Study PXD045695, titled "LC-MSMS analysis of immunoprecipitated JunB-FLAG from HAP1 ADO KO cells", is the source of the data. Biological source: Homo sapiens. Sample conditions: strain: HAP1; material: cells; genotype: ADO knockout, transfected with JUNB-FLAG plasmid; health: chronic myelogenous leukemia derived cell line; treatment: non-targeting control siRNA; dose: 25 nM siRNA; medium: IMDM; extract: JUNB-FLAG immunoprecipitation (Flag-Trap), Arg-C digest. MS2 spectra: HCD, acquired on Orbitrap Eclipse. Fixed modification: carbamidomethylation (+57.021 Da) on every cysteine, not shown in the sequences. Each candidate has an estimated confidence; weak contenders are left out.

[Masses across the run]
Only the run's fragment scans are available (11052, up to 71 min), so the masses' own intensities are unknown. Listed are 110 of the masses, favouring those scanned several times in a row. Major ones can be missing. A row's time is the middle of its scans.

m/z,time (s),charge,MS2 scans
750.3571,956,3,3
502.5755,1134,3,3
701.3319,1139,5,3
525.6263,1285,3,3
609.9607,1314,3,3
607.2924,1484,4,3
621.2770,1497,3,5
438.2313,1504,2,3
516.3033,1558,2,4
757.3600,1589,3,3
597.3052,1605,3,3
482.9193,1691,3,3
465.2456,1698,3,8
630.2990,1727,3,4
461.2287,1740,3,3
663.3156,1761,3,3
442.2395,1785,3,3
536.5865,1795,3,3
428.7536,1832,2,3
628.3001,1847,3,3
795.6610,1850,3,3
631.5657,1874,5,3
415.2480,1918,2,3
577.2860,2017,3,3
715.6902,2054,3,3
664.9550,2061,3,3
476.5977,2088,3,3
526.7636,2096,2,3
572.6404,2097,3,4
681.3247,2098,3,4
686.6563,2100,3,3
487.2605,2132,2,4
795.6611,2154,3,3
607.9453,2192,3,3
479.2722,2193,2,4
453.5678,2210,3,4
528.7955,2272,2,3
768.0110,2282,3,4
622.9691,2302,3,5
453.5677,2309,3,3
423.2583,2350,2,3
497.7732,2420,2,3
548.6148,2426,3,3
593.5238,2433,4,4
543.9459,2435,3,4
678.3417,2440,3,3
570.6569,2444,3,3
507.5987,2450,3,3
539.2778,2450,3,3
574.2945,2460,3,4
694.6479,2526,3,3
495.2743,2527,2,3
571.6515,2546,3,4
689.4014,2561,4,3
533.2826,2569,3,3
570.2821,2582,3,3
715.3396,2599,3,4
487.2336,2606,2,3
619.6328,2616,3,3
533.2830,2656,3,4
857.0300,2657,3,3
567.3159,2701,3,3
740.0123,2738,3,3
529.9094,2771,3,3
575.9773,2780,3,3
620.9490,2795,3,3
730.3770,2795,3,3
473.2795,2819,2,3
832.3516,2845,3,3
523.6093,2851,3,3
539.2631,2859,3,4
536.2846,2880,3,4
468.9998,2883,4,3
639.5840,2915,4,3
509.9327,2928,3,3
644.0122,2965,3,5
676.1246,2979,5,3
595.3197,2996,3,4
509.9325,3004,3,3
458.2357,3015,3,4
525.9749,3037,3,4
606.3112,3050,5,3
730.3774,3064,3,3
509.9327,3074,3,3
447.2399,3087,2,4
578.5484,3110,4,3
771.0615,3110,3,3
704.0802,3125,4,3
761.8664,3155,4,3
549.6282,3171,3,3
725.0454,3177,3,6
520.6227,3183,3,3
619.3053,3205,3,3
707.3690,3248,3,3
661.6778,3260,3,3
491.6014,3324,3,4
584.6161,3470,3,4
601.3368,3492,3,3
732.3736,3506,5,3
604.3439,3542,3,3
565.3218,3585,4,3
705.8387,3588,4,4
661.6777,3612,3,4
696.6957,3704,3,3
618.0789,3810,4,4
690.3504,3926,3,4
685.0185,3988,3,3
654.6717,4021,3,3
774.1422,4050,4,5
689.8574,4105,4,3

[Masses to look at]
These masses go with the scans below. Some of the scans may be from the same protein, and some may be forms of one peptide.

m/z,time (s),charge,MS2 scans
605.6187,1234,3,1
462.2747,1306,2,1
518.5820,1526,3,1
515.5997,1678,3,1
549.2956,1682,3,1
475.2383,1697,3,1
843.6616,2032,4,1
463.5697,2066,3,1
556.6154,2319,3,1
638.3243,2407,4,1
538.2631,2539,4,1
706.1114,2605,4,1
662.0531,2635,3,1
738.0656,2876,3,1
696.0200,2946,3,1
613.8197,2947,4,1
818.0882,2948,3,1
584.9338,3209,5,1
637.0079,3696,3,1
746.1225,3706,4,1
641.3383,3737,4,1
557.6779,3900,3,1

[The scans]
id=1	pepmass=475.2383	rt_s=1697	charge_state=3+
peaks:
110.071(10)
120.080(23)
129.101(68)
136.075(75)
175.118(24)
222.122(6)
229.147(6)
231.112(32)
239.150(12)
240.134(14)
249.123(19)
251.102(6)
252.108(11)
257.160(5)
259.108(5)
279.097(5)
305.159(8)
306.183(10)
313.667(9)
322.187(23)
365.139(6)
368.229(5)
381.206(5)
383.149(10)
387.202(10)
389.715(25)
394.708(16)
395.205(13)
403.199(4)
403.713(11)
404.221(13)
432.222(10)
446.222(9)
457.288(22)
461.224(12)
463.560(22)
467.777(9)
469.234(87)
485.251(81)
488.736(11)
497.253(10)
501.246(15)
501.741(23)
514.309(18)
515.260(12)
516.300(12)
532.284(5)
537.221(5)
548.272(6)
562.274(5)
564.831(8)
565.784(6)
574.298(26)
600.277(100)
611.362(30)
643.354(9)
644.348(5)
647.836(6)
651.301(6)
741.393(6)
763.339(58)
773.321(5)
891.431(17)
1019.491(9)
Proposed sequence: EFKQKYDYFR
How sure: firm
Fragment annotation:
- y1, 175.118
- y2, 322.187
- y3, 485.251
- y4, 600.277
- y5, 763.339
- y6, 891.431
- y6^2, 446.222
- y7, 1019.491
- y8^2, 574.298
- y9^2, 647.836
- y9^3, 432.222
- y2-17, 305.159
- y7-18^2, 501.246
- y7-17^2, 501.741
- y8-17^2, 565.784
- b2-18, 259.108
- b3-18, 387.202
- b4-18, 515.260
- b5-18, 643.354
- b6-18^2, 403.713
- b7-18^2, 461.224
- a2, 249.123
- precursor-18^3, 469.234
- internal YD-28, 251.102
- internal KQ, 257.160
- internal YD, 279.097
- F immonium, 120.080
- Y immonium, 136.075
Further peaks fit a co-eluting peptide: HNMPGPKVDFYPGPGKR, 4+, precursor 474.99. Ions: b2 252.108, b3 383.149, y4 457.288, y5 514.309, b5 537.221, y6 611.362

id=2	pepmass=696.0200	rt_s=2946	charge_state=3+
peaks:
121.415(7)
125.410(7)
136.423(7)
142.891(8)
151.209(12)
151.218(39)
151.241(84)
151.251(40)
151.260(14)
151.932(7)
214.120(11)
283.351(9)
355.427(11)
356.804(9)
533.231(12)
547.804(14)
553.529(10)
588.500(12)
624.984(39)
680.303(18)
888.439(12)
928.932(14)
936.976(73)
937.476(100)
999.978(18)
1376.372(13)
Proposed sequence: VNPSNHRLLFEVFDENR
How sure: good
Fragment annotation:
- y4, 533.231
- y5, 680.303
- y14^2, 888.439
- y15^2, 936.976
- y15^3, 624.984
- b2, 214.120
- y15^2 M+1, 937.476

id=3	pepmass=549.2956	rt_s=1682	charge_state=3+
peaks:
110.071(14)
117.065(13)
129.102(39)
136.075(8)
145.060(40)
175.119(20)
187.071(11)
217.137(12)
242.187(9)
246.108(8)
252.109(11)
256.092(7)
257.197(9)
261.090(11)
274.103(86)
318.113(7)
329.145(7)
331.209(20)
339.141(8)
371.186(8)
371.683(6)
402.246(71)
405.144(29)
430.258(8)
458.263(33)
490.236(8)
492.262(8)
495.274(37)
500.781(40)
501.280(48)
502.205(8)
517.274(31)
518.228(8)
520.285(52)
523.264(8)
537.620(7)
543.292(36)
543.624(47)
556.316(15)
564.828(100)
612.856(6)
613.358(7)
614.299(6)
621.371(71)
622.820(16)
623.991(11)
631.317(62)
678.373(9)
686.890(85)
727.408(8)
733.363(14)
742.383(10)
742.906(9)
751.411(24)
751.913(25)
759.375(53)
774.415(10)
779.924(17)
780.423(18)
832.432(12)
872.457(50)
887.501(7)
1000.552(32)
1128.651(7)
Proposed sequence: SGEMIKKIQNDAGVR
How sure: firm
Fragment annotation:
- y1, 175.119
- y3, 331.209
- y4, 402.246
- y5, 517.274
- y6, 631.317
- y7, 759.375
- y8, 872.457
- y9, 1000.552
- y9^2, 500.781
- y10, 1128.651
- y10^2, 564.828
- y11^2, 621.371
- y12^2, 686.890
- y12^3, 458.263
- y13^2, 751.411
- y13^3, 501.280
- y14^2, 779.924
- y14^3, 520.285
- b2, 145.060
- b3, 274.103
- b4, 405.144
- b5, 518.228
- b7, 774.415
- b8, 887.501
- b11^2, 622.820
- y7-18^2, 371.186
- y10-17^2, 556.316
- y11-17^2, 612.856
- y12-17^2, 678.373
- y13-17^2, 742.906
- b3-18, 256.092
- a2, 117.065
- a3, 246.108
- a5, 490.236
- precursor-18^3, 543.292
- precursor-17^3, 543.624
- internal GE, 187.071
- internal IK, 242.187
- internal KK, 257.197
- internal EM, 261.090
- internal GEM, 318.113
- y11-17^2 M+1, 613.358
- y13^2 M+1, 751.913
- y14^2 M+1, 780.423

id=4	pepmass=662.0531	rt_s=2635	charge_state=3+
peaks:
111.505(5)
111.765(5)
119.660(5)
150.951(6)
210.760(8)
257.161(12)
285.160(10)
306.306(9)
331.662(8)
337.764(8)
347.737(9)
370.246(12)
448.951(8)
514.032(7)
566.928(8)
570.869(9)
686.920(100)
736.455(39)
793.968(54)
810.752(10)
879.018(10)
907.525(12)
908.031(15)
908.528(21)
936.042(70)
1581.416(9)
Proposed sequence: IGGGIDVPVPRHSVGVVIGR
How sure: good
Fragment annotation:
- y13^2, 686.920
- y14^2, 736.455
- y15^2, 793.968
- y17^2, 879.018
- y18^2, 907.525
- y19^2, 936.042
- b4, 285.160
- y18^2 M+1, 908.031
- y18^2 M+2, 908.528

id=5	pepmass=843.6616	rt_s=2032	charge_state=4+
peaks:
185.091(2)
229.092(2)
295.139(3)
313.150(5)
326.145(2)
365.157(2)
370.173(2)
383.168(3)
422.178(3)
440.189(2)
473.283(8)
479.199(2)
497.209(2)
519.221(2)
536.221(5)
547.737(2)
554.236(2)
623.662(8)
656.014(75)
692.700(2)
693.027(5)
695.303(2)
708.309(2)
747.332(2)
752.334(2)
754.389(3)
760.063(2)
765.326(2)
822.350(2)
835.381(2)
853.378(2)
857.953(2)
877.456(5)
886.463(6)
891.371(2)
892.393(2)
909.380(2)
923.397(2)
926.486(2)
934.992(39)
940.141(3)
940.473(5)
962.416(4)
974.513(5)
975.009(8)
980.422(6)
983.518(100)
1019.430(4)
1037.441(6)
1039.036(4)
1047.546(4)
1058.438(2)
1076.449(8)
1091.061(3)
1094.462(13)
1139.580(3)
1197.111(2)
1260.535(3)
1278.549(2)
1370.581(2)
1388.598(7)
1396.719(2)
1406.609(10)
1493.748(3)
Proposed sequence: GGGGPGGGGPGGGSAGGPSQPPGGGGPGIRKDAFADAVQR
How sure: firm
Fragment annotation:
- y4, 473.283
- y8, 877.456
- y17^2, 857.953
- y18^2, 886.463
- y19^2, 934.992
- y19^3, 623.662
- y20^2, 983.518
- y20^3, 656.014
- y21^2, 1047.546
- y22^2, 1091.061
- y23^2, 1139.580
- y23^3, 760.063
- y31^3, 940.141
- b4, 229.092
- b5, 326.145
- b6, 383.168
- b7, 440.189
- b8, 497.209
- b9, 554.236
- b11, 708.309
- b12, 765.326
- b13, 822.350
- b14, 909.380
- b15, 980.422
- b16, 1037.441
- b17, 1094.462
- b19, 1278.549
- b20, 1406.609
- y20-18^2, 974.513
- y20-17^2, 975.009
- y21-17^2, 1039.036
- b6-18, 365.157
- b7-18, 422.178
- b8-18, 479.199
- b9-18, 536.221
- b14-18, 891.371
- b15-18, 962.416
- b16-18, 1019.430
- b17-18, 1076.449
- b19-18, 1260.535
- b20-18, 1388.598
- internal PS, 185.091
- internal PSQ-18, 295.139
- internal PSQ, 313.150
- internal GPSQ, 370.173
- y31^3 M+1, 940.473

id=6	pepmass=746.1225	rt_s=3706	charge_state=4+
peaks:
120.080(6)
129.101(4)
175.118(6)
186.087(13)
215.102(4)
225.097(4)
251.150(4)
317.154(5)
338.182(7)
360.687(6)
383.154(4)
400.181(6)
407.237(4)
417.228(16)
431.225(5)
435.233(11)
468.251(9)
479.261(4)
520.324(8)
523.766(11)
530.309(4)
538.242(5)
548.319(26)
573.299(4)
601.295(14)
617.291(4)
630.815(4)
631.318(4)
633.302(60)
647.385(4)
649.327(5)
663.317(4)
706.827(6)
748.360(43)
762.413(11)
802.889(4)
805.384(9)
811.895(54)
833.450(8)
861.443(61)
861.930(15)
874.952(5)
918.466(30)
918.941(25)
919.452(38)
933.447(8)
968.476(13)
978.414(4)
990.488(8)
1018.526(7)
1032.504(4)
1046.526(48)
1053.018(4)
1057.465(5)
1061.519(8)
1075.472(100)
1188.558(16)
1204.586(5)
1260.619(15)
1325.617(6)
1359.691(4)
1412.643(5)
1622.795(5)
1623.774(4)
Proposed sequence: LTRDDFLGQVDVPLSHLPTEDPTMER
How sure: firm
Fragment annotation:
- y1, 175.118
- y5, 633.302
- y5^2, 317.154
- y8, 978.414
- y9, 1075.472
- y9^2, 538.242
- y10, 1188.558
- y11, 1325.617
- y11^2, 663.317
- y12, 1412.643
- y12^2, 706.827
- y14, 1622.795
- y14^2, 811.895
- y16^2, 918.941
- y17^2, 968.476
- y18^2, 1032.504
- b5, 601.295
- b6, 748.360
- b7, 861.443
- b7^2, 431.225
- b8, 918.466
- b9, 1046.526
- b9^2, 523.766
- b10^2, 573.299
- b11, 1260.619
- b11^2, 630.815
- b12, 1359.691
- y9-18, 1057.465
- y14-18^2, 802.889
- b4-18, 468.251
- a7, 833.450
- a9, 1018.526
- internal GQ, 186.087
- internal VD, 215.102
- internal SH, 225.097
- internal HL, 251.150
- internal LSH, 338.182
- internal GQVD, 400.181
- internal PLSH, 435.233
- internal PLSHL, 548.319
- F immonium, 120.080
- b11^2 M+1, 631.318

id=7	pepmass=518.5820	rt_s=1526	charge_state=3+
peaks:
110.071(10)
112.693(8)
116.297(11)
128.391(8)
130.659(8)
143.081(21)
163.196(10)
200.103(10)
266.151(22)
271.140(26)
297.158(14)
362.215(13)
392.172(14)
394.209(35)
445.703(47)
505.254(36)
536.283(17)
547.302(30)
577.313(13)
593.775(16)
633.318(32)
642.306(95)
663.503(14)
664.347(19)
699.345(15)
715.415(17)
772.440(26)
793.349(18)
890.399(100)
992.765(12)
Proposed sequence: AAQPPAQPCQLCGR
How sure: firm
Fragment annotation:
- y3, 392.172
- y4, 505.254
- y5, 633.318
- y6, 793.349
- y7, 890.399
- y7^2, 445.703
- y10^2, 593.775
- y11^2, 642.306
- b2, 143.081
- b3, 271.140
- b6, 536.283
- b7, 664.347
- internal AQ, 200.103
- internal PPA, 266.151
- internal AQP, 297.158
- internal AQPP, 394.209

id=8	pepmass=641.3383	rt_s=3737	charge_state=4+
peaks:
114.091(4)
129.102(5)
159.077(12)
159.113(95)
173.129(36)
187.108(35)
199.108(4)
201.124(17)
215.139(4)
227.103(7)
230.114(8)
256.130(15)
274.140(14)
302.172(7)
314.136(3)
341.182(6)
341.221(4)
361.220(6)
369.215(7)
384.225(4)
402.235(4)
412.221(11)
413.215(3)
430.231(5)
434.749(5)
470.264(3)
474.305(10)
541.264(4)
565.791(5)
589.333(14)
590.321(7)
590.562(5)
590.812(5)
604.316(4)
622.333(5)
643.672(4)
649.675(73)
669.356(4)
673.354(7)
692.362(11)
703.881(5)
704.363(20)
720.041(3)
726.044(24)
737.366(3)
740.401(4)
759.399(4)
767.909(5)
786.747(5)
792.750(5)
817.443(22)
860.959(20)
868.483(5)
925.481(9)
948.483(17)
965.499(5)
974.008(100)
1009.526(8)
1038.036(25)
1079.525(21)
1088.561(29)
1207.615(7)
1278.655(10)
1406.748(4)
Proposed sequence: SVSLTGAPESVQKAKMMLDDIVSR
How sure: firm
Fragment annotation:
- y3, 361.220
- y4, 474.305
- y5, 589.333
- y6, 704.363
- y7, 817.443
- y8, 948.483
- y9, 1079.525
- y10, 1207.615
- y10^2, 604.316
- y11, 1278.655
- y12, 1406.748
- y12^2, 703.881
- y13^2, 767.909
- y15^2, 860.959
- y16^2, 925.481
- y17^2, 974.008
- y17^3, 649.675
- y18^2, 1009.526
- y18^3, 673.354
- y19^2, 1038.036
- y19^3, 692.362
- y20^2, 1088.561
- y20^3, 726.044
- y22^3, 792.750
- b2, 187.108
- b3, 274.140
- y13-17^2, 759.399
- y17-17^2, 965.499
- b3-18, 256.130
- b4-18, 369.215
- b5-18, 470.264
- b14-18^2, 669.356
- a2, 159.113
- internal TG, 159.077
- internal SL-28, 173.129
- internal PE-28, 199.108
- internal SL, 201.124
- internal LT, 215.139
- internal PE, 227.103
- internal TGA, 230.114
- internal SLT, 302.172
- internal PES, 314.136
- internal PESVQ, 541.264

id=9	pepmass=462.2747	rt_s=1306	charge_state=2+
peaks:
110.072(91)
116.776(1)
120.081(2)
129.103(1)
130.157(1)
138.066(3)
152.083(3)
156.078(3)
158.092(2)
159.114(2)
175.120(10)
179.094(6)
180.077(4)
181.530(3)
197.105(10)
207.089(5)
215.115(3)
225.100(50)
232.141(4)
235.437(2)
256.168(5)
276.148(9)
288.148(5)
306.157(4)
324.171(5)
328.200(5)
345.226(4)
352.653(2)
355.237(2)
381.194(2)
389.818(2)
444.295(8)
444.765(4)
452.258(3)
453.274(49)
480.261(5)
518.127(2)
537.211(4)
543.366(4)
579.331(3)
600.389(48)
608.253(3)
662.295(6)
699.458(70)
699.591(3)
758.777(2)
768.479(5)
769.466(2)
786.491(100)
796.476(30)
Proposed sequence: HSVGVVIGR
How sure: firm
Fragment annotation:
- y1, 175.120
- y2, 232.141
- y3, 345.226
- y4, 444.295
- y5, 543.366
- y6, 600.389
- y7, 699.458
- y8, 786.491
- b2, 225.100
- b3, 324.171
- b4, 381.194
- b5, 480.261
- b6, 579.331
- y1-17, 158.092
- y2-17, 215.115
- y3-17, 328.200
- y8-18, 768.479
- y8-17, 769.466
- b2-18, 207.089
- b3-18, 306.157
- a2, 197.105
- precursor-18^2, 453.274
- internal VGV, 256.168
- internal VGVV, 355.237
- H immonium, 110.072

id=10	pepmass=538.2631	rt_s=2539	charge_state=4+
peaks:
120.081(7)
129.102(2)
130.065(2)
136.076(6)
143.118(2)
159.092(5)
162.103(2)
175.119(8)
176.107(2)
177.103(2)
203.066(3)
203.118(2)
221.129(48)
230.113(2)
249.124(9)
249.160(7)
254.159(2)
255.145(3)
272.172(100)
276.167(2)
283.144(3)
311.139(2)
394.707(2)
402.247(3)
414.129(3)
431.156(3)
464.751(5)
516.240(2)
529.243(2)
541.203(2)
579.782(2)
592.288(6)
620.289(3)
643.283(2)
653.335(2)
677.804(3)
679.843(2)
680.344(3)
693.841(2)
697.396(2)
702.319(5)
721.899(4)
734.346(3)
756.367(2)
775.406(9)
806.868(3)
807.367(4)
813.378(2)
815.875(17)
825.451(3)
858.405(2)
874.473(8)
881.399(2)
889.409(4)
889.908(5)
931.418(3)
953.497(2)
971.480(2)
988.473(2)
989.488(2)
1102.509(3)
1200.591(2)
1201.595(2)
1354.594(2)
Proposed sequence: TFYIDHNSKITQWEDPR
How sure: good
Fragment annotation:
- y1, 175.119
- y2, 272.172
- y4, 516.240
- y5, 702.319
- y7, 931.418
- y13^2, 813.378
- b2, 249.124
- b16^2, 988.473
- y2-18, 254.159
- y2-17, 255.145
- b10-18, 1201.595
- a2, 221.129
- internal TQ, 230.113
- internal FY-28, 283.144
- internal FY, 311.139
- internal WED, 431.156
- internal YIDH, 529.243
- F immonium, 120.081
- Y immonium, 136.076
- W immonium, 159.092

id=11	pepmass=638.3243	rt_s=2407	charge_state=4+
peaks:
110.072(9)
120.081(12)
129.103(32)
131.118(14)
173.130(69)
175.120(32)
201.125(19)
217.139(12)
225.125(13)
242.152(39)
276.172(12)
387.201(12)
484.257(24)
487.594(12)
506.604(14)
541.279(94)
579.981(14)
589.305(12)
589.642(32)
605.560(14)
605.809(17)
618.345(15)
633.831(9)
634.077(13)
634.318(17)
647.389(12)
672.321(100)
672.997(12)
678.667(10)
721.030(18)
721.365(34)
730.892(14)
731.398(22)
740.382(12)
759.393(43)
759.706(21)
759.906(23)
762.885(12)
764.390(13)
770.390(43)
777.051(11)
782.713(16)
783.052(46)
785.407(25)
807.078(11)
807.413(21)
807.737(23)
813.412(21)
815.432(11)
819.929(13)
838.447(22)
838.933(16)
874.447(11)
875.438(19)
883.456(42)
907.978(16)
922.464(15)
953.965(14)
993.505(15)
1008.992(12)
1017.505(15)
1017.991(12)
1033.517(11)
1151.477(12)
Proposed sequence: IQFKQDDGTGPEKIAHIMGPPDR
How sure: firm
Fragment annotation:
- y1, 175.120
- y3, 387.201
- y4, 484.257
- y5, 541.279
- y6, 672.321
- y7, 785.407
- y8, 922.464
- y9, 993.505
- y13^2, 730.892
- y13^3, 487.594
- y14^3, 506.604
- y16^2, 838.447
- y19^2, 1017.505
- y19^3, 678.667
- y20^3, 721.365
- y21^3, 770.390
- b2, 242.152
- b7, 875.438
- b9, 1033.517
- b16^2, 883.456
- b16^3, 589.305
- y19-17^2, 1008.992
- b2-17, 225.125
- b16-18^2, 874.447
- precursor-18^4, 633.831
- precursor-17^4, 634.077
- internal FK, 276.172
- H immonium, 110.072
- F immonium, 120.081
- y13^2 M+1, 731.398

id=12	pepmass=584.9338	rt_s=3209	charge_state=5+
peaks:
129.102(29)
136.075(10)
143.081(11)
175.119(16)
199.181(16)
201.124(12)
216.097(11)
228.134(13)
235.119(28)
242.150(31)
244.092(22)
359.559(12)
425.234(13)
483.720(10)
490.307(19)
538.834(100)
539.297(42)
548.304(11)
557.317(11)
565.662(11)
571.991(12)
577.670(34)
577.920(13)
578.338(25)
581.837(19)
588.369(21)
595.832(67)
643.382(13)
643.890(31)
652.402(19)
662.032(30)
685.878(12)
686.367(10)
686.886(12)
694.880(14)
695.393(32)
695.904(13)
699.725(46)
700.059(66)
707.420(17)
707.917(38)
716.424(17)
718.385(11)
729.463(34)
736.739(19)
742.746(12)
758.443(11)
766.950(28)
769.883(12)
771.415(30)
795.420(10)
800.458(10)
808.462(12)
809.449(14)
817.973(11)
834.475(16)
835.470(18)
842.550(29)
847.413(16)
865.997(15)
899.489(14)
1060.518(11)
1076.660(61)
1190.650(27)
Proposed sequence: NELKIHNIDIPTTQQVPHIEALLKR
How sure: firm
Fragment annotation:
- y1, 175.119
- y6, 729.463
- y7, 842.550
- y8^2, 490.307
- y9, 1076.660
- y9^2, 538.834
- y9^3, 359.559
- y10^2, 588.369
- y11^2, 652.402
- y12^2, 716.424
- y13^2, 766.950
- y15^2, 865.997
- y15^3, 577.670
- b2, 244.092
- b7^2, 425.234
- b9^2, 539.297
- b10, 1190.650
- b10^2, 595.832
- b12^2, 694.880
- y11-18^2, 643.382
- y11-17^2, 643.890
- y12-18^2, 707.420
- y12-17^2, 707.917
- y13-17^2, 758.443
- y14-18^2, 808.462
- b6-17, 718.385
- b12-18^2, 685.878
- b12-17^2, 686.367
- a2, 216.097
- internal NI, 228.134
- internal PH, 235.119

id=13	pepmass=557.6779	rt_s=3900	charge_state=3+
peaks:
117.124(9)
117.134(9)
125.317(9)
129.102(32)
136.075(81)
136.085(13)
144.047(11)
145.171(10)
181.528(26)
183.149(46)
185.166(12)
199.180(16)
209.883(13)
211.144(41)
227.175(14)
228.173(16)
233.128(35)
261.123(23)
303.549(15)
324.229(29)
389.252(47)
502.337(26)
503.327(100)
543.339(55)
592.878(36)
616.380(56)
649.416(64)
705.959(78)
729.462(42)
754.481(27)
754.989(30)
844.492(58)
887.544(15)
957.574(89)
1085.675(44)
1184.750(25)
Proposed sequence: YPLIVKIDLNLLTR
How sure: firm
Fragment annotation:
- y3, 389.252
- y4, 502.337
- y5, 616.380
- y6, 729.462
- y7, 844.492
- y8, 957.574
- y9, 1085.675
- y9^2, 543.339
- y10, 1184.750
- y10^2, 592.878
- y11^2, 649.416
- y12^2, 705.959
- y13^2, 754.481
- y13^3, 503.327
- b2, 261.123
- a2, 233.128
- internal PL-28, 183.149
- internal LI-28, 199.180
- internal PL, 211.144
- internal LI, 227.175
- internal VK, 228.173
- internal PLI, 324.229
- Y immonium, 136.075
- y13^2 M+1, 754.989

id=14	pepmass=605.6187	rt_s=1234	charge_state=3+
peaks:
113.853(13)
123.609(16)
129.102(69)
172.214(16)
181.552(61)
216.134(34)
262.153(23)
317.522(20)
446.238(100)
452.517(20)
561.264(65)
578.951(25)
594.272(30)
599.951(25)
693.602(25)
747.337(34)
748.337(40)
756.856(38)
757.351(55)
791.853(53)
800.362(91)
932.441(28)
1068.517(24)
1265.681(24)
Proposed sequence: SKSPRDPDANWDSPSR
How sure: good
Fragment annotation:
- y2, 262.153
- y4, 446.238
- y5, 561.264
- y6, 747.337
- y13^2, 756.856
- y14^2, 800.362
- b2, 216.134
- b10, 1068.517
- y13-17^2, 748.337
- y14-17^2, 791.853
- precursor-17^3, 599.951
- y13^2 M+1, 757.351

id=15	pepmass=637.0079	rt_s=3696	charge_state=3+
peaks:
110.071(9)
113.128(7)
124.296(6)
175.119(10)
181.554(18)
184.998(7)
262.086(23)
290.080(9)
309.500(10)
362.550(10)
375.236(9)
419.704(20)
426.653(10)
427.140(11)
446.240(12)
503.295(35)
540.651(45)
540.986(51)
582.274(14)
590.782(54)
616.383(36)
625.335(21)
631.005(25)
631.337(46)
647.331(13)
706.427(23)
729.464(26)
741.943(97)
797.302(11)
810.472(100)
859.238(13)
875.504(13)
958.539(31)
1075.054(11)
Proposed sequence: CEHAARIINDLLQSLR
How sure: firm
Fragment annotation:
- y1, 175.119
- y3, 375.236
- y4, 503.295
- y5, 616.383
- y6, 729.464
- y8, 958.539
- y12^2, 706.427
- y13^2, 741.943
- y14^2, 810.472
- y14^3, 540.651
- b2, 290.080
- b3, 427.140
- b7^2, 419.704
- b10^2, 590.782
- b11^2, 647.331
- b10-17^2, 582.274
- a2, 262.086
- precursor-18^3, 631.005
- precursor-17^3, 631.337
- H immonium, 110.071
- y14^3 M+1, 540.986

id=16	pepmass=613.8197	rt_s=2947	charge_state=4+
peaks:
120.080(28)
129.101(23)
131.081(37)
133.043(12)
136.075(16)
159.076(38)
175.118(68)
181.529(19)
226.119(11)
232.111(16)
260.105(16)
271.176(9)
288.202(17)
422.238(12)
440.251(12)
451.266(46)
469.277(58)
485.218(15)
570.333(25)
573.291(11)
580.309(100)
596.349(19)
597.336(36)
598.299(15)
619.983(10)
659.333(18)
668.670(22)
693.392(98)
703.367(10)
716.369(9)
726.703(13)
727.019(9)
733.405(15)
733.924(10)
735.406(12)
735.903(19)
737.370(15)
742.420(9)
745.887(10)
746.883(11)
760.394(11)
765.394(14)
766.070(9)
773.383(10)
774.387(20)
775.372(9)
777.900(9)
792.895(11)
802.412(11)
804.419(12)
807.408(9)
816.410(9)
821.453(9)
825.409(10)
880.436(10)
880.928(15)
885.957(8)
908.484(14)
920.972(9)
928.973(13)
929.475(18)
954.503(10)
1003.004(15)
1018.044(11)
Proposed sequence: SAVCKLDSVNKDLNSQLEYLR
How sure: firm
Fragment annotation:
- y1, 175.118
- y2, 288.202
- y3, 451.266
- y4, 580.309
- y5, 693.392
- y6, 821.453
- y7, 908.484
- y12^2, 746.883
- y17^2, 1018.044
- y19^3, 765.394
- b2, 159.076
- b7, 774.387
- b12^2, 659.333
- b15^2, 816.410
- b16^2, 880.436
- y2-17, 271.176
- y6-17, 804.419
- b15-18^2, 807.408
- a2, 131.081
- internal VC-28, 232.111
- internal VC, 260.105
- C(cam) immonium, 133.043
- Y immonium, 136.075

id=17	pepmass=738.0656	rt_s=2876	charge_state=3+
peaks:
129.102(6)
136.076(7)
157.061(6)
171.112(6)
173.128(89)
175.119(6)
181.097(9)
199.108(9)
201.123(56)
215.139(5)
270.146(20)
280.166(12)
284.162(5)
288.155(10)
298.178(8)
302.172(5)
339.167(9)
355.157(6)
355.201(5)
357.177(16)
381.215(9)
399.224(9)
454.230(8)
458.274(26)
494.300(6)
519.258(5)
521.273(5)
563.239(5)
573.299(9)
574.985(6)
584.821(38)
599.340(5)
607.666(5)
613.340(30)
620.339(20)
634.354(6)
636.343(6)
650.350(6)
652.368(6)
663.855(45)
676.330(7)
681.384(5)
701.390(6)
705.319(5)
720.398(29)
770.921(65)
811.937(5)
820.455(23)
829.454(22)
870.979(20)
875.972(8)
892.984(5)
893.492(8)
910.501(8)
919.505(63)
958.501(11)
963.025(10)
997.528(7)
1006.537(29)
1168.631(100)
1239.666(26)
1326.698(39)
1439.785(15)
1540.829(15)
Proposed sequence: SLSSPTVTLSAPLEGAKDSPVR
How sure: firm
Fragment annotation:
- y1, 175.119
- y4, 458.274
- y6, 701.390
- y8, 829.454
- y9, 958.501
- y11, 1168.631
- y11^2, 584.821
- y12, 1239.666
- y12^2, 620.339
- y13, 1326.698
- y13^2, 663.855
- y14, 1439.785
- y14^2, 720.398
- y15, 1540.829
- y15^2, 770.921
- y17^2, 870.979
- y18^2, 919.505
- y19^2, 963.025
- y20^2, 1006.537
- b2, 201.123
- b3, 288.155
- b17^2, 820.455
- y18-18^2, 910.501
- y20-18^2, 997.528
- b3-18, 270.146
- b4-18, 357.177
- b5-18, 454.230
- b17-17^2, 811.937
- a2, 173.128
- internal PT-28, 171.112
- internal PT-18, 181.097
- internal PT, 199.108
- internal TL, 215.139
- internal PTV-18, 280.166
- internal SPV, 284.162
- internal PTV, 298.178
- internal TVT, 302.172
- internal PTVT, 399.224
- internal PTVTLS, 599.340

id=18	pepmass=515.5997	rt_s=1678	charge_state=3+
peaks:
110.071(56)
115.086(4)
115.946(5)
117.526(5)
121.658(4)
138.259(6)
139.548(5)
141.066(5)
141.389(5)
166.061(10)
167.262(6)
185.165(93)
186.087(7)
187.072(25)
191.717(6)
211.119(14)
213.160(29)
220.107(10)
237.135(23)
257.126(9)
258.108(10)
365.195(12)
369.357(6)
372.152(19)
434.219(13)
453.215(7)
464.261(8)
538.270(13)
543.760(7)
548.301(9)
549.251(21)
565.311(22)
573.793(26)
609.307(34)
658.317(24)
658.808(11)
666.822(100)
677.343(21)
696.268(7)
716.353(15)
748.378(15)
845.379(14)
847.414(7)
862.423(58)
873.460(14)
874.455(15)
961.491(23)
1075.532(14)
Proposed sequence: LVDAANVNAKDMAGR
How sure: firm
Fragment annotation:
- y4, 434.219
- y5, 549.251
- y6, 677.343
- y7, 748.378
- y8, 862.423
- y9, 961.491
- y10, 1075.532
- y10^2, 538.270
- y11^2, 573.793
- y12^2, 609.307
- y13^2, 666.822
- y14^2, 716.353
- b2, 213.160
- y13-17^2, 658.317
- a2, 185.165
- internal AN, 186.087
- internal DA, 187.072
- internal AAN, 257.126
- internal DAA, 258.108
- internal DAAN, 372.152

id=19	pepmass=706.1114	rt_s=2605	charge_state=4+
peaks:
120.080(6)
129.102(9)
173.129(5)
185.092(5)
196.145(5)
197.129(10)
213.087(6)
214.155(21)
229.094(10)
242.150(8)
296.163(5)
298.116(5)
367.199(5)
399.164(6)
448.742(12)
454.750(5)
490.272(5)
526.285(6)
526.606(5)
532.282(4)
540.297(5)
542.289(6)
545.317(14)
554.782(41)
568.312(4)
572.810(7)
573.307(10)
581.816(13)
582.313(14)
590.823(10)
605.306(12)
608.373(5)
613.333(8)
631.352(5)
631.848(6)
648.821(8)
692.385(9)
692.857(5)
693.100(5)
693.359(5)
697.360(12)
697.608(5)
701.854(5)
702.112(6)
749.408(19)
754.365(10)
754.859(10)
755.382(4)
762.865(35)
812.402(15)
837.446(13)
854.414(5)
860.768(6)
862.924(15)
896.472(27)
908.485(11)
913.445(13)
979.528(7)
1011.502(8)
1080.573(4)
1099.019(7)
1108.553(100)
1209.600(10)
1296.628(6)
Proposed sequence: QIAAKIGGDAATTVNNSTPDFGFGGQKR
How sure: firm
Fragment annotation:
- y5, 545.317
- y6, 692.385
- y7, 749.408
- y8, 896.472
- y8^2, 448.742
- y9, 1011.502
- y10, 1108.553
- y10^2, 554.782
- y11, 1209.600
- y11^2, 605.306
- y12, 1296.628
- y12^2, 648.821
- y14^2, 762.865
- y15^2, 812.402
- y16^2, 862.924
- y17^2, 913.445
- y22^2, 1099.019
- y26^3, 860.768
- b2, 242.150
- y16-17^2, 854.414
- b3-17, 296.163
- b4-17, 367.199
- b6-17, 608.373
- b9-17, 837.446
- b10-17, 908.485
- b10-17^2, 454.750
- b11-17, 979.528
- b12-17, 1080.573
- b12-18^2, 540.297
- b13-18^2, 590.823
- a2, 214.155
- precursor-17^4, 701.854
- internal PD-28, 185.092
- internal PD, 213.087
- internal NN, 229.094
- F immonium, 120.080

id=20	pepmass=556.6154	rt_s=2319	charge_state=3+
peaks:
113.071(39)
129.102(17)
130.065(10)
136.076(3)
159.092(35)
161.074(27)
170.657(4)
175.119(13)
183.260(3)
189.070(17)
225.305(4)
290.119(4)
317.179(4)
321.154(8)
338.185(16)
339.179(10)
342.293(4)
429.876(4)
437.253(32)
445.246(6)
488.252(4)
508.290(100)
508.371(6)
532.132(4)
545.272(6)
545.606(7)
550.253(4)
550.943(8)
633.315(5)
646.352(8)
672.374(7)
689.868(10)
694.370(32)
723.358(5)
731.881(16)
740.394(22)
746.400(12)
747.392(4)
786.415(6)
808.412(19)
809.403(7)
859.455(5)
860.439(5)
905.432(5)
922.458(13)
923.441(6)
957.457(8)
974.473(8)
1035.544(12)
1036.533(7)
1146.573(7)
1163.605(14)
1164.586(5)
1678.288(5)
Proposed sequence: GMTSKQLNNWAVYR
How sure: firm
Fragment annotation:
- y1, 175.119
- y2, 338.185
- y3, 437.253
- y4, 508.290
- y5, 694.370
- y6, 808.412
- y7, 922.458
- y8, 1035.544
- y9, 1163.605
- y10^2, 646.352
- y11^2, 689.868
- y12^2, 740.394
- b2, 189.070
- b3, 290.119
- b8, 860.439
- b9, 974.473
- y2-17, 321.154
- y5-17^2, 339.179
- y7-17, 905.432
- y9-17, 1146.573
- y12-17^2, 731.881
- b9-17, 957.457
- a2, 161.074
- precursor-17^3, 550.943
- internal TSKQ, 445.246
- Y immonium, 136.076
- W immonium, 159.092

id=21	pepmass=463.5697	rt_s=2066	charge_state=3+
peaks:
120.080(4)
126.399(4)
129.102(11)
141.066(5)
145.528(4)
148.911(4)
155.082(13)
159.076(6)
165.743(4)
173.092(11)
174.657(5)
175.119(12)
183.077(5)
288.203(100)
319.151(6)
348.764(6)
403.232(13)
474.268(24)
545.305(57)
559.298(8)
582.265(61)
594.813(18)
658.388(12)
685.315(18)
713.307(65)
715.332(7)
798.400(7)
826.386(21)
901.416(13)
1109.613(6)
Proposed sequence: EAAGRDMLAADLR
How sure: firm
Fragment annotation:
- y1, 175.119
- y2, 288.203
- y3, 403.232
- y4, 474.268
- y5, 545.305
- y6, 658.388
- y10^2, 559.298
- y11^2, 594.813
- b2-18, 183.077
- b6-18, 582.265
- b7-18, 713.307
- b8-18, 826.386
- a2, 173.092

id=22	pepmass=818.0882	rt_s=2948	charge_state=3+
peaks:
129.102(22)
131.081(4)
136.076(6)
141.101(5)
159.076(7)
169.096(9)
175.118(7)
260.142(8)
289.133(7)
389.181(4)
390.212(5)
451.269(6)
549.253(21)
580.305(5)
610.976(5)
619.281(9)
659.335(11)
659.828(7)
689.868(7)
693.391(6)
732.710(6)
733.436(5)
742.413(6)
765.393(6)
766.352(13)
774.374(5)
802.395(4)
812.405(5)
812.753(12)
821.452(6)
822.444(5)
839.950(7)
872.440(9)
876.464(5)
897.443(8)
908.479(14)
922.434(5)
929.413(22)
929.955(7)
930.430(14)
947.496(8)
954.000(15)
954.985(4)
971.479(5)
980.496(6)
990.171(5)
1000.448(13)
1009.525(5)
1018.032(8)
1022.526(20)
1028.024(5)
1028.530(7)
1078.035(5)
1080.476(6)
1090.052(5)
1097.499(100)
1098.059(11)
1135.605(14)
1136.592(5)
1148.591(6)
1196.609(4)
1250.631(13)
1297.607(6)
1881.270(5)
The same neutral mass as scan 16, at another charge and at about the same time. The peaks in common include that scan's y1, y3, y4, y5, y6, y7, y17^2 and y19^3.
Proposed sequence: SAVCKLDSVNKDLNSQLEYLR
How sure: firm
Fragment annotation:
- y1, 175.118
- y3, 451.269
- y4, 580.305
- y5, 693.391
- y6, 821.452
- y7, 908.479
- y8, 1022.526
- y9, 1135.605
- y10, 1250.631
- y11^2, 689.868
- y14^2, 839.950
- y15^2, 897.443
- y16^2, 954.000
- y17^2, 1018.032
- y18^2, 1098.059
- y19^3, 765.393
- b2, 159.076
- b7, 774.374
- b12^2, 659.335
- y17-17^2, 1009.525
- a2, 131.081
- precursor-17^3, 812.405
- Y immonium, 136.076

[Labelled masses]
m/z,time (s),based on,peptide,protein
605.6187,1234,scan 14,SKSPRDPDANWDSPSR,AFF4
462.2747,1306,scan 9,HSVGVVIGR,KHSRP
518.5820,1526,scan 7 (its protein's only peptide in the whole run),AAQPPAQPCQLCGR,ZNF428 (rests on one peptide)
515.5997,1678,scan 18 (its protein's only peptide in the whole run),LVDAANVNAKDMAGR,TNKS (rests on one peptide)
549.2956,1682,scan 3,SGEMIKKIQNDAGVR,KHSRP
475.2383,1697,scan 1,EFKQKYDYFR,NEDD4L
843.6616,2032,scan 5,GGGGPGGGGPGGGSAGGPSQPPGGGGPGIRKDAFADAVQR,KHSRP
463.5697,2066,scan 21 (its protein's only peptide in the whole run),EAAGRDMLAADLR,PARP16 (rests on one peptide)
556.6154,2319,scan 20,GMTSKQLNNWAVYR,SMCHD1
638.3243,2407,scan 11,IQFKQDDGTGPEKIAHIMGPPDR,KHSRP
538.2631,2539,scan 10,TFYIDHNSKITQWEDPR,NEDD4L
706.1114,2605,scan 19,QIAAKIGGDAATTVNNSTPDFGFGGQKR,KHSRP
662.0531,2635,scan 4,IGGGIDVPVPRHSVGVVIGR,KHSRP
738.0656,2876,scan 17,SLSSPTVTLSAPLEGAKDSPVR,NEDD4L
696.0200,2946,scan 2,VNPSNHRLLFEVFDENR,NEDD4L
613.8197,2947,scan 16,SAVCKLDSVNKDLNSQLEYLR,SMCHD1
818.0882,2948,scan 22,SAVCKLDSVNKDLNSQLEYLR,SMCHD1
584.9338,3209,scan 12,NELKIHNIDIPTTQQVPHIEALLKR,SMCHD1
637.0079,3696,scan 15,CEHAARIINDLLQSLR,KHSRP
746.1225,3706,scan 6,LTRDDFLGQVDVPLSHLPTEDPTMER,NEDD4L
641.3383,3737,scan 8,SVSLTGAPESVQKAKMMLDDIVSR,KHSRP
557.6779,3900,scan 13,YPLIVKIDLNLLTR,AFF4

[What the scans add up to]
- Scans 1, 2, 6, 10 and 17: 5 peptides of E3 ubiquitin-protein ligase NEDD4-like (NEDD4L, Q96PU5). These scans cover residues 82-124, 446-467, 564-580 and 596-605 of its 975 residues.
- Scans 3, 4, 5, 8, 9, 11, 15 and 19: 8 peptides of Far upstream element-binding protein 2 (KHSRP, Q92945). These scans cover residues 41-80, 83-110, 191-214 and 321-394 of its 711 residues.
- Scans 12, 16, 20 and 22: 3 peptides of Structural maintenance of chromosomes flexible hinge domain-containing protein 1 (SMCHD1, A6NHR9). These scans cover residues 188-201, 1670-1694 and 1914-1934 of its 2005 residues.
- Scans 13 and 14: 2 peptides of AF4/FMR2 family member 4 (AFF4, Q9UHB7). These scans cover residues 210-225 and 712-725 of its 1163 residues.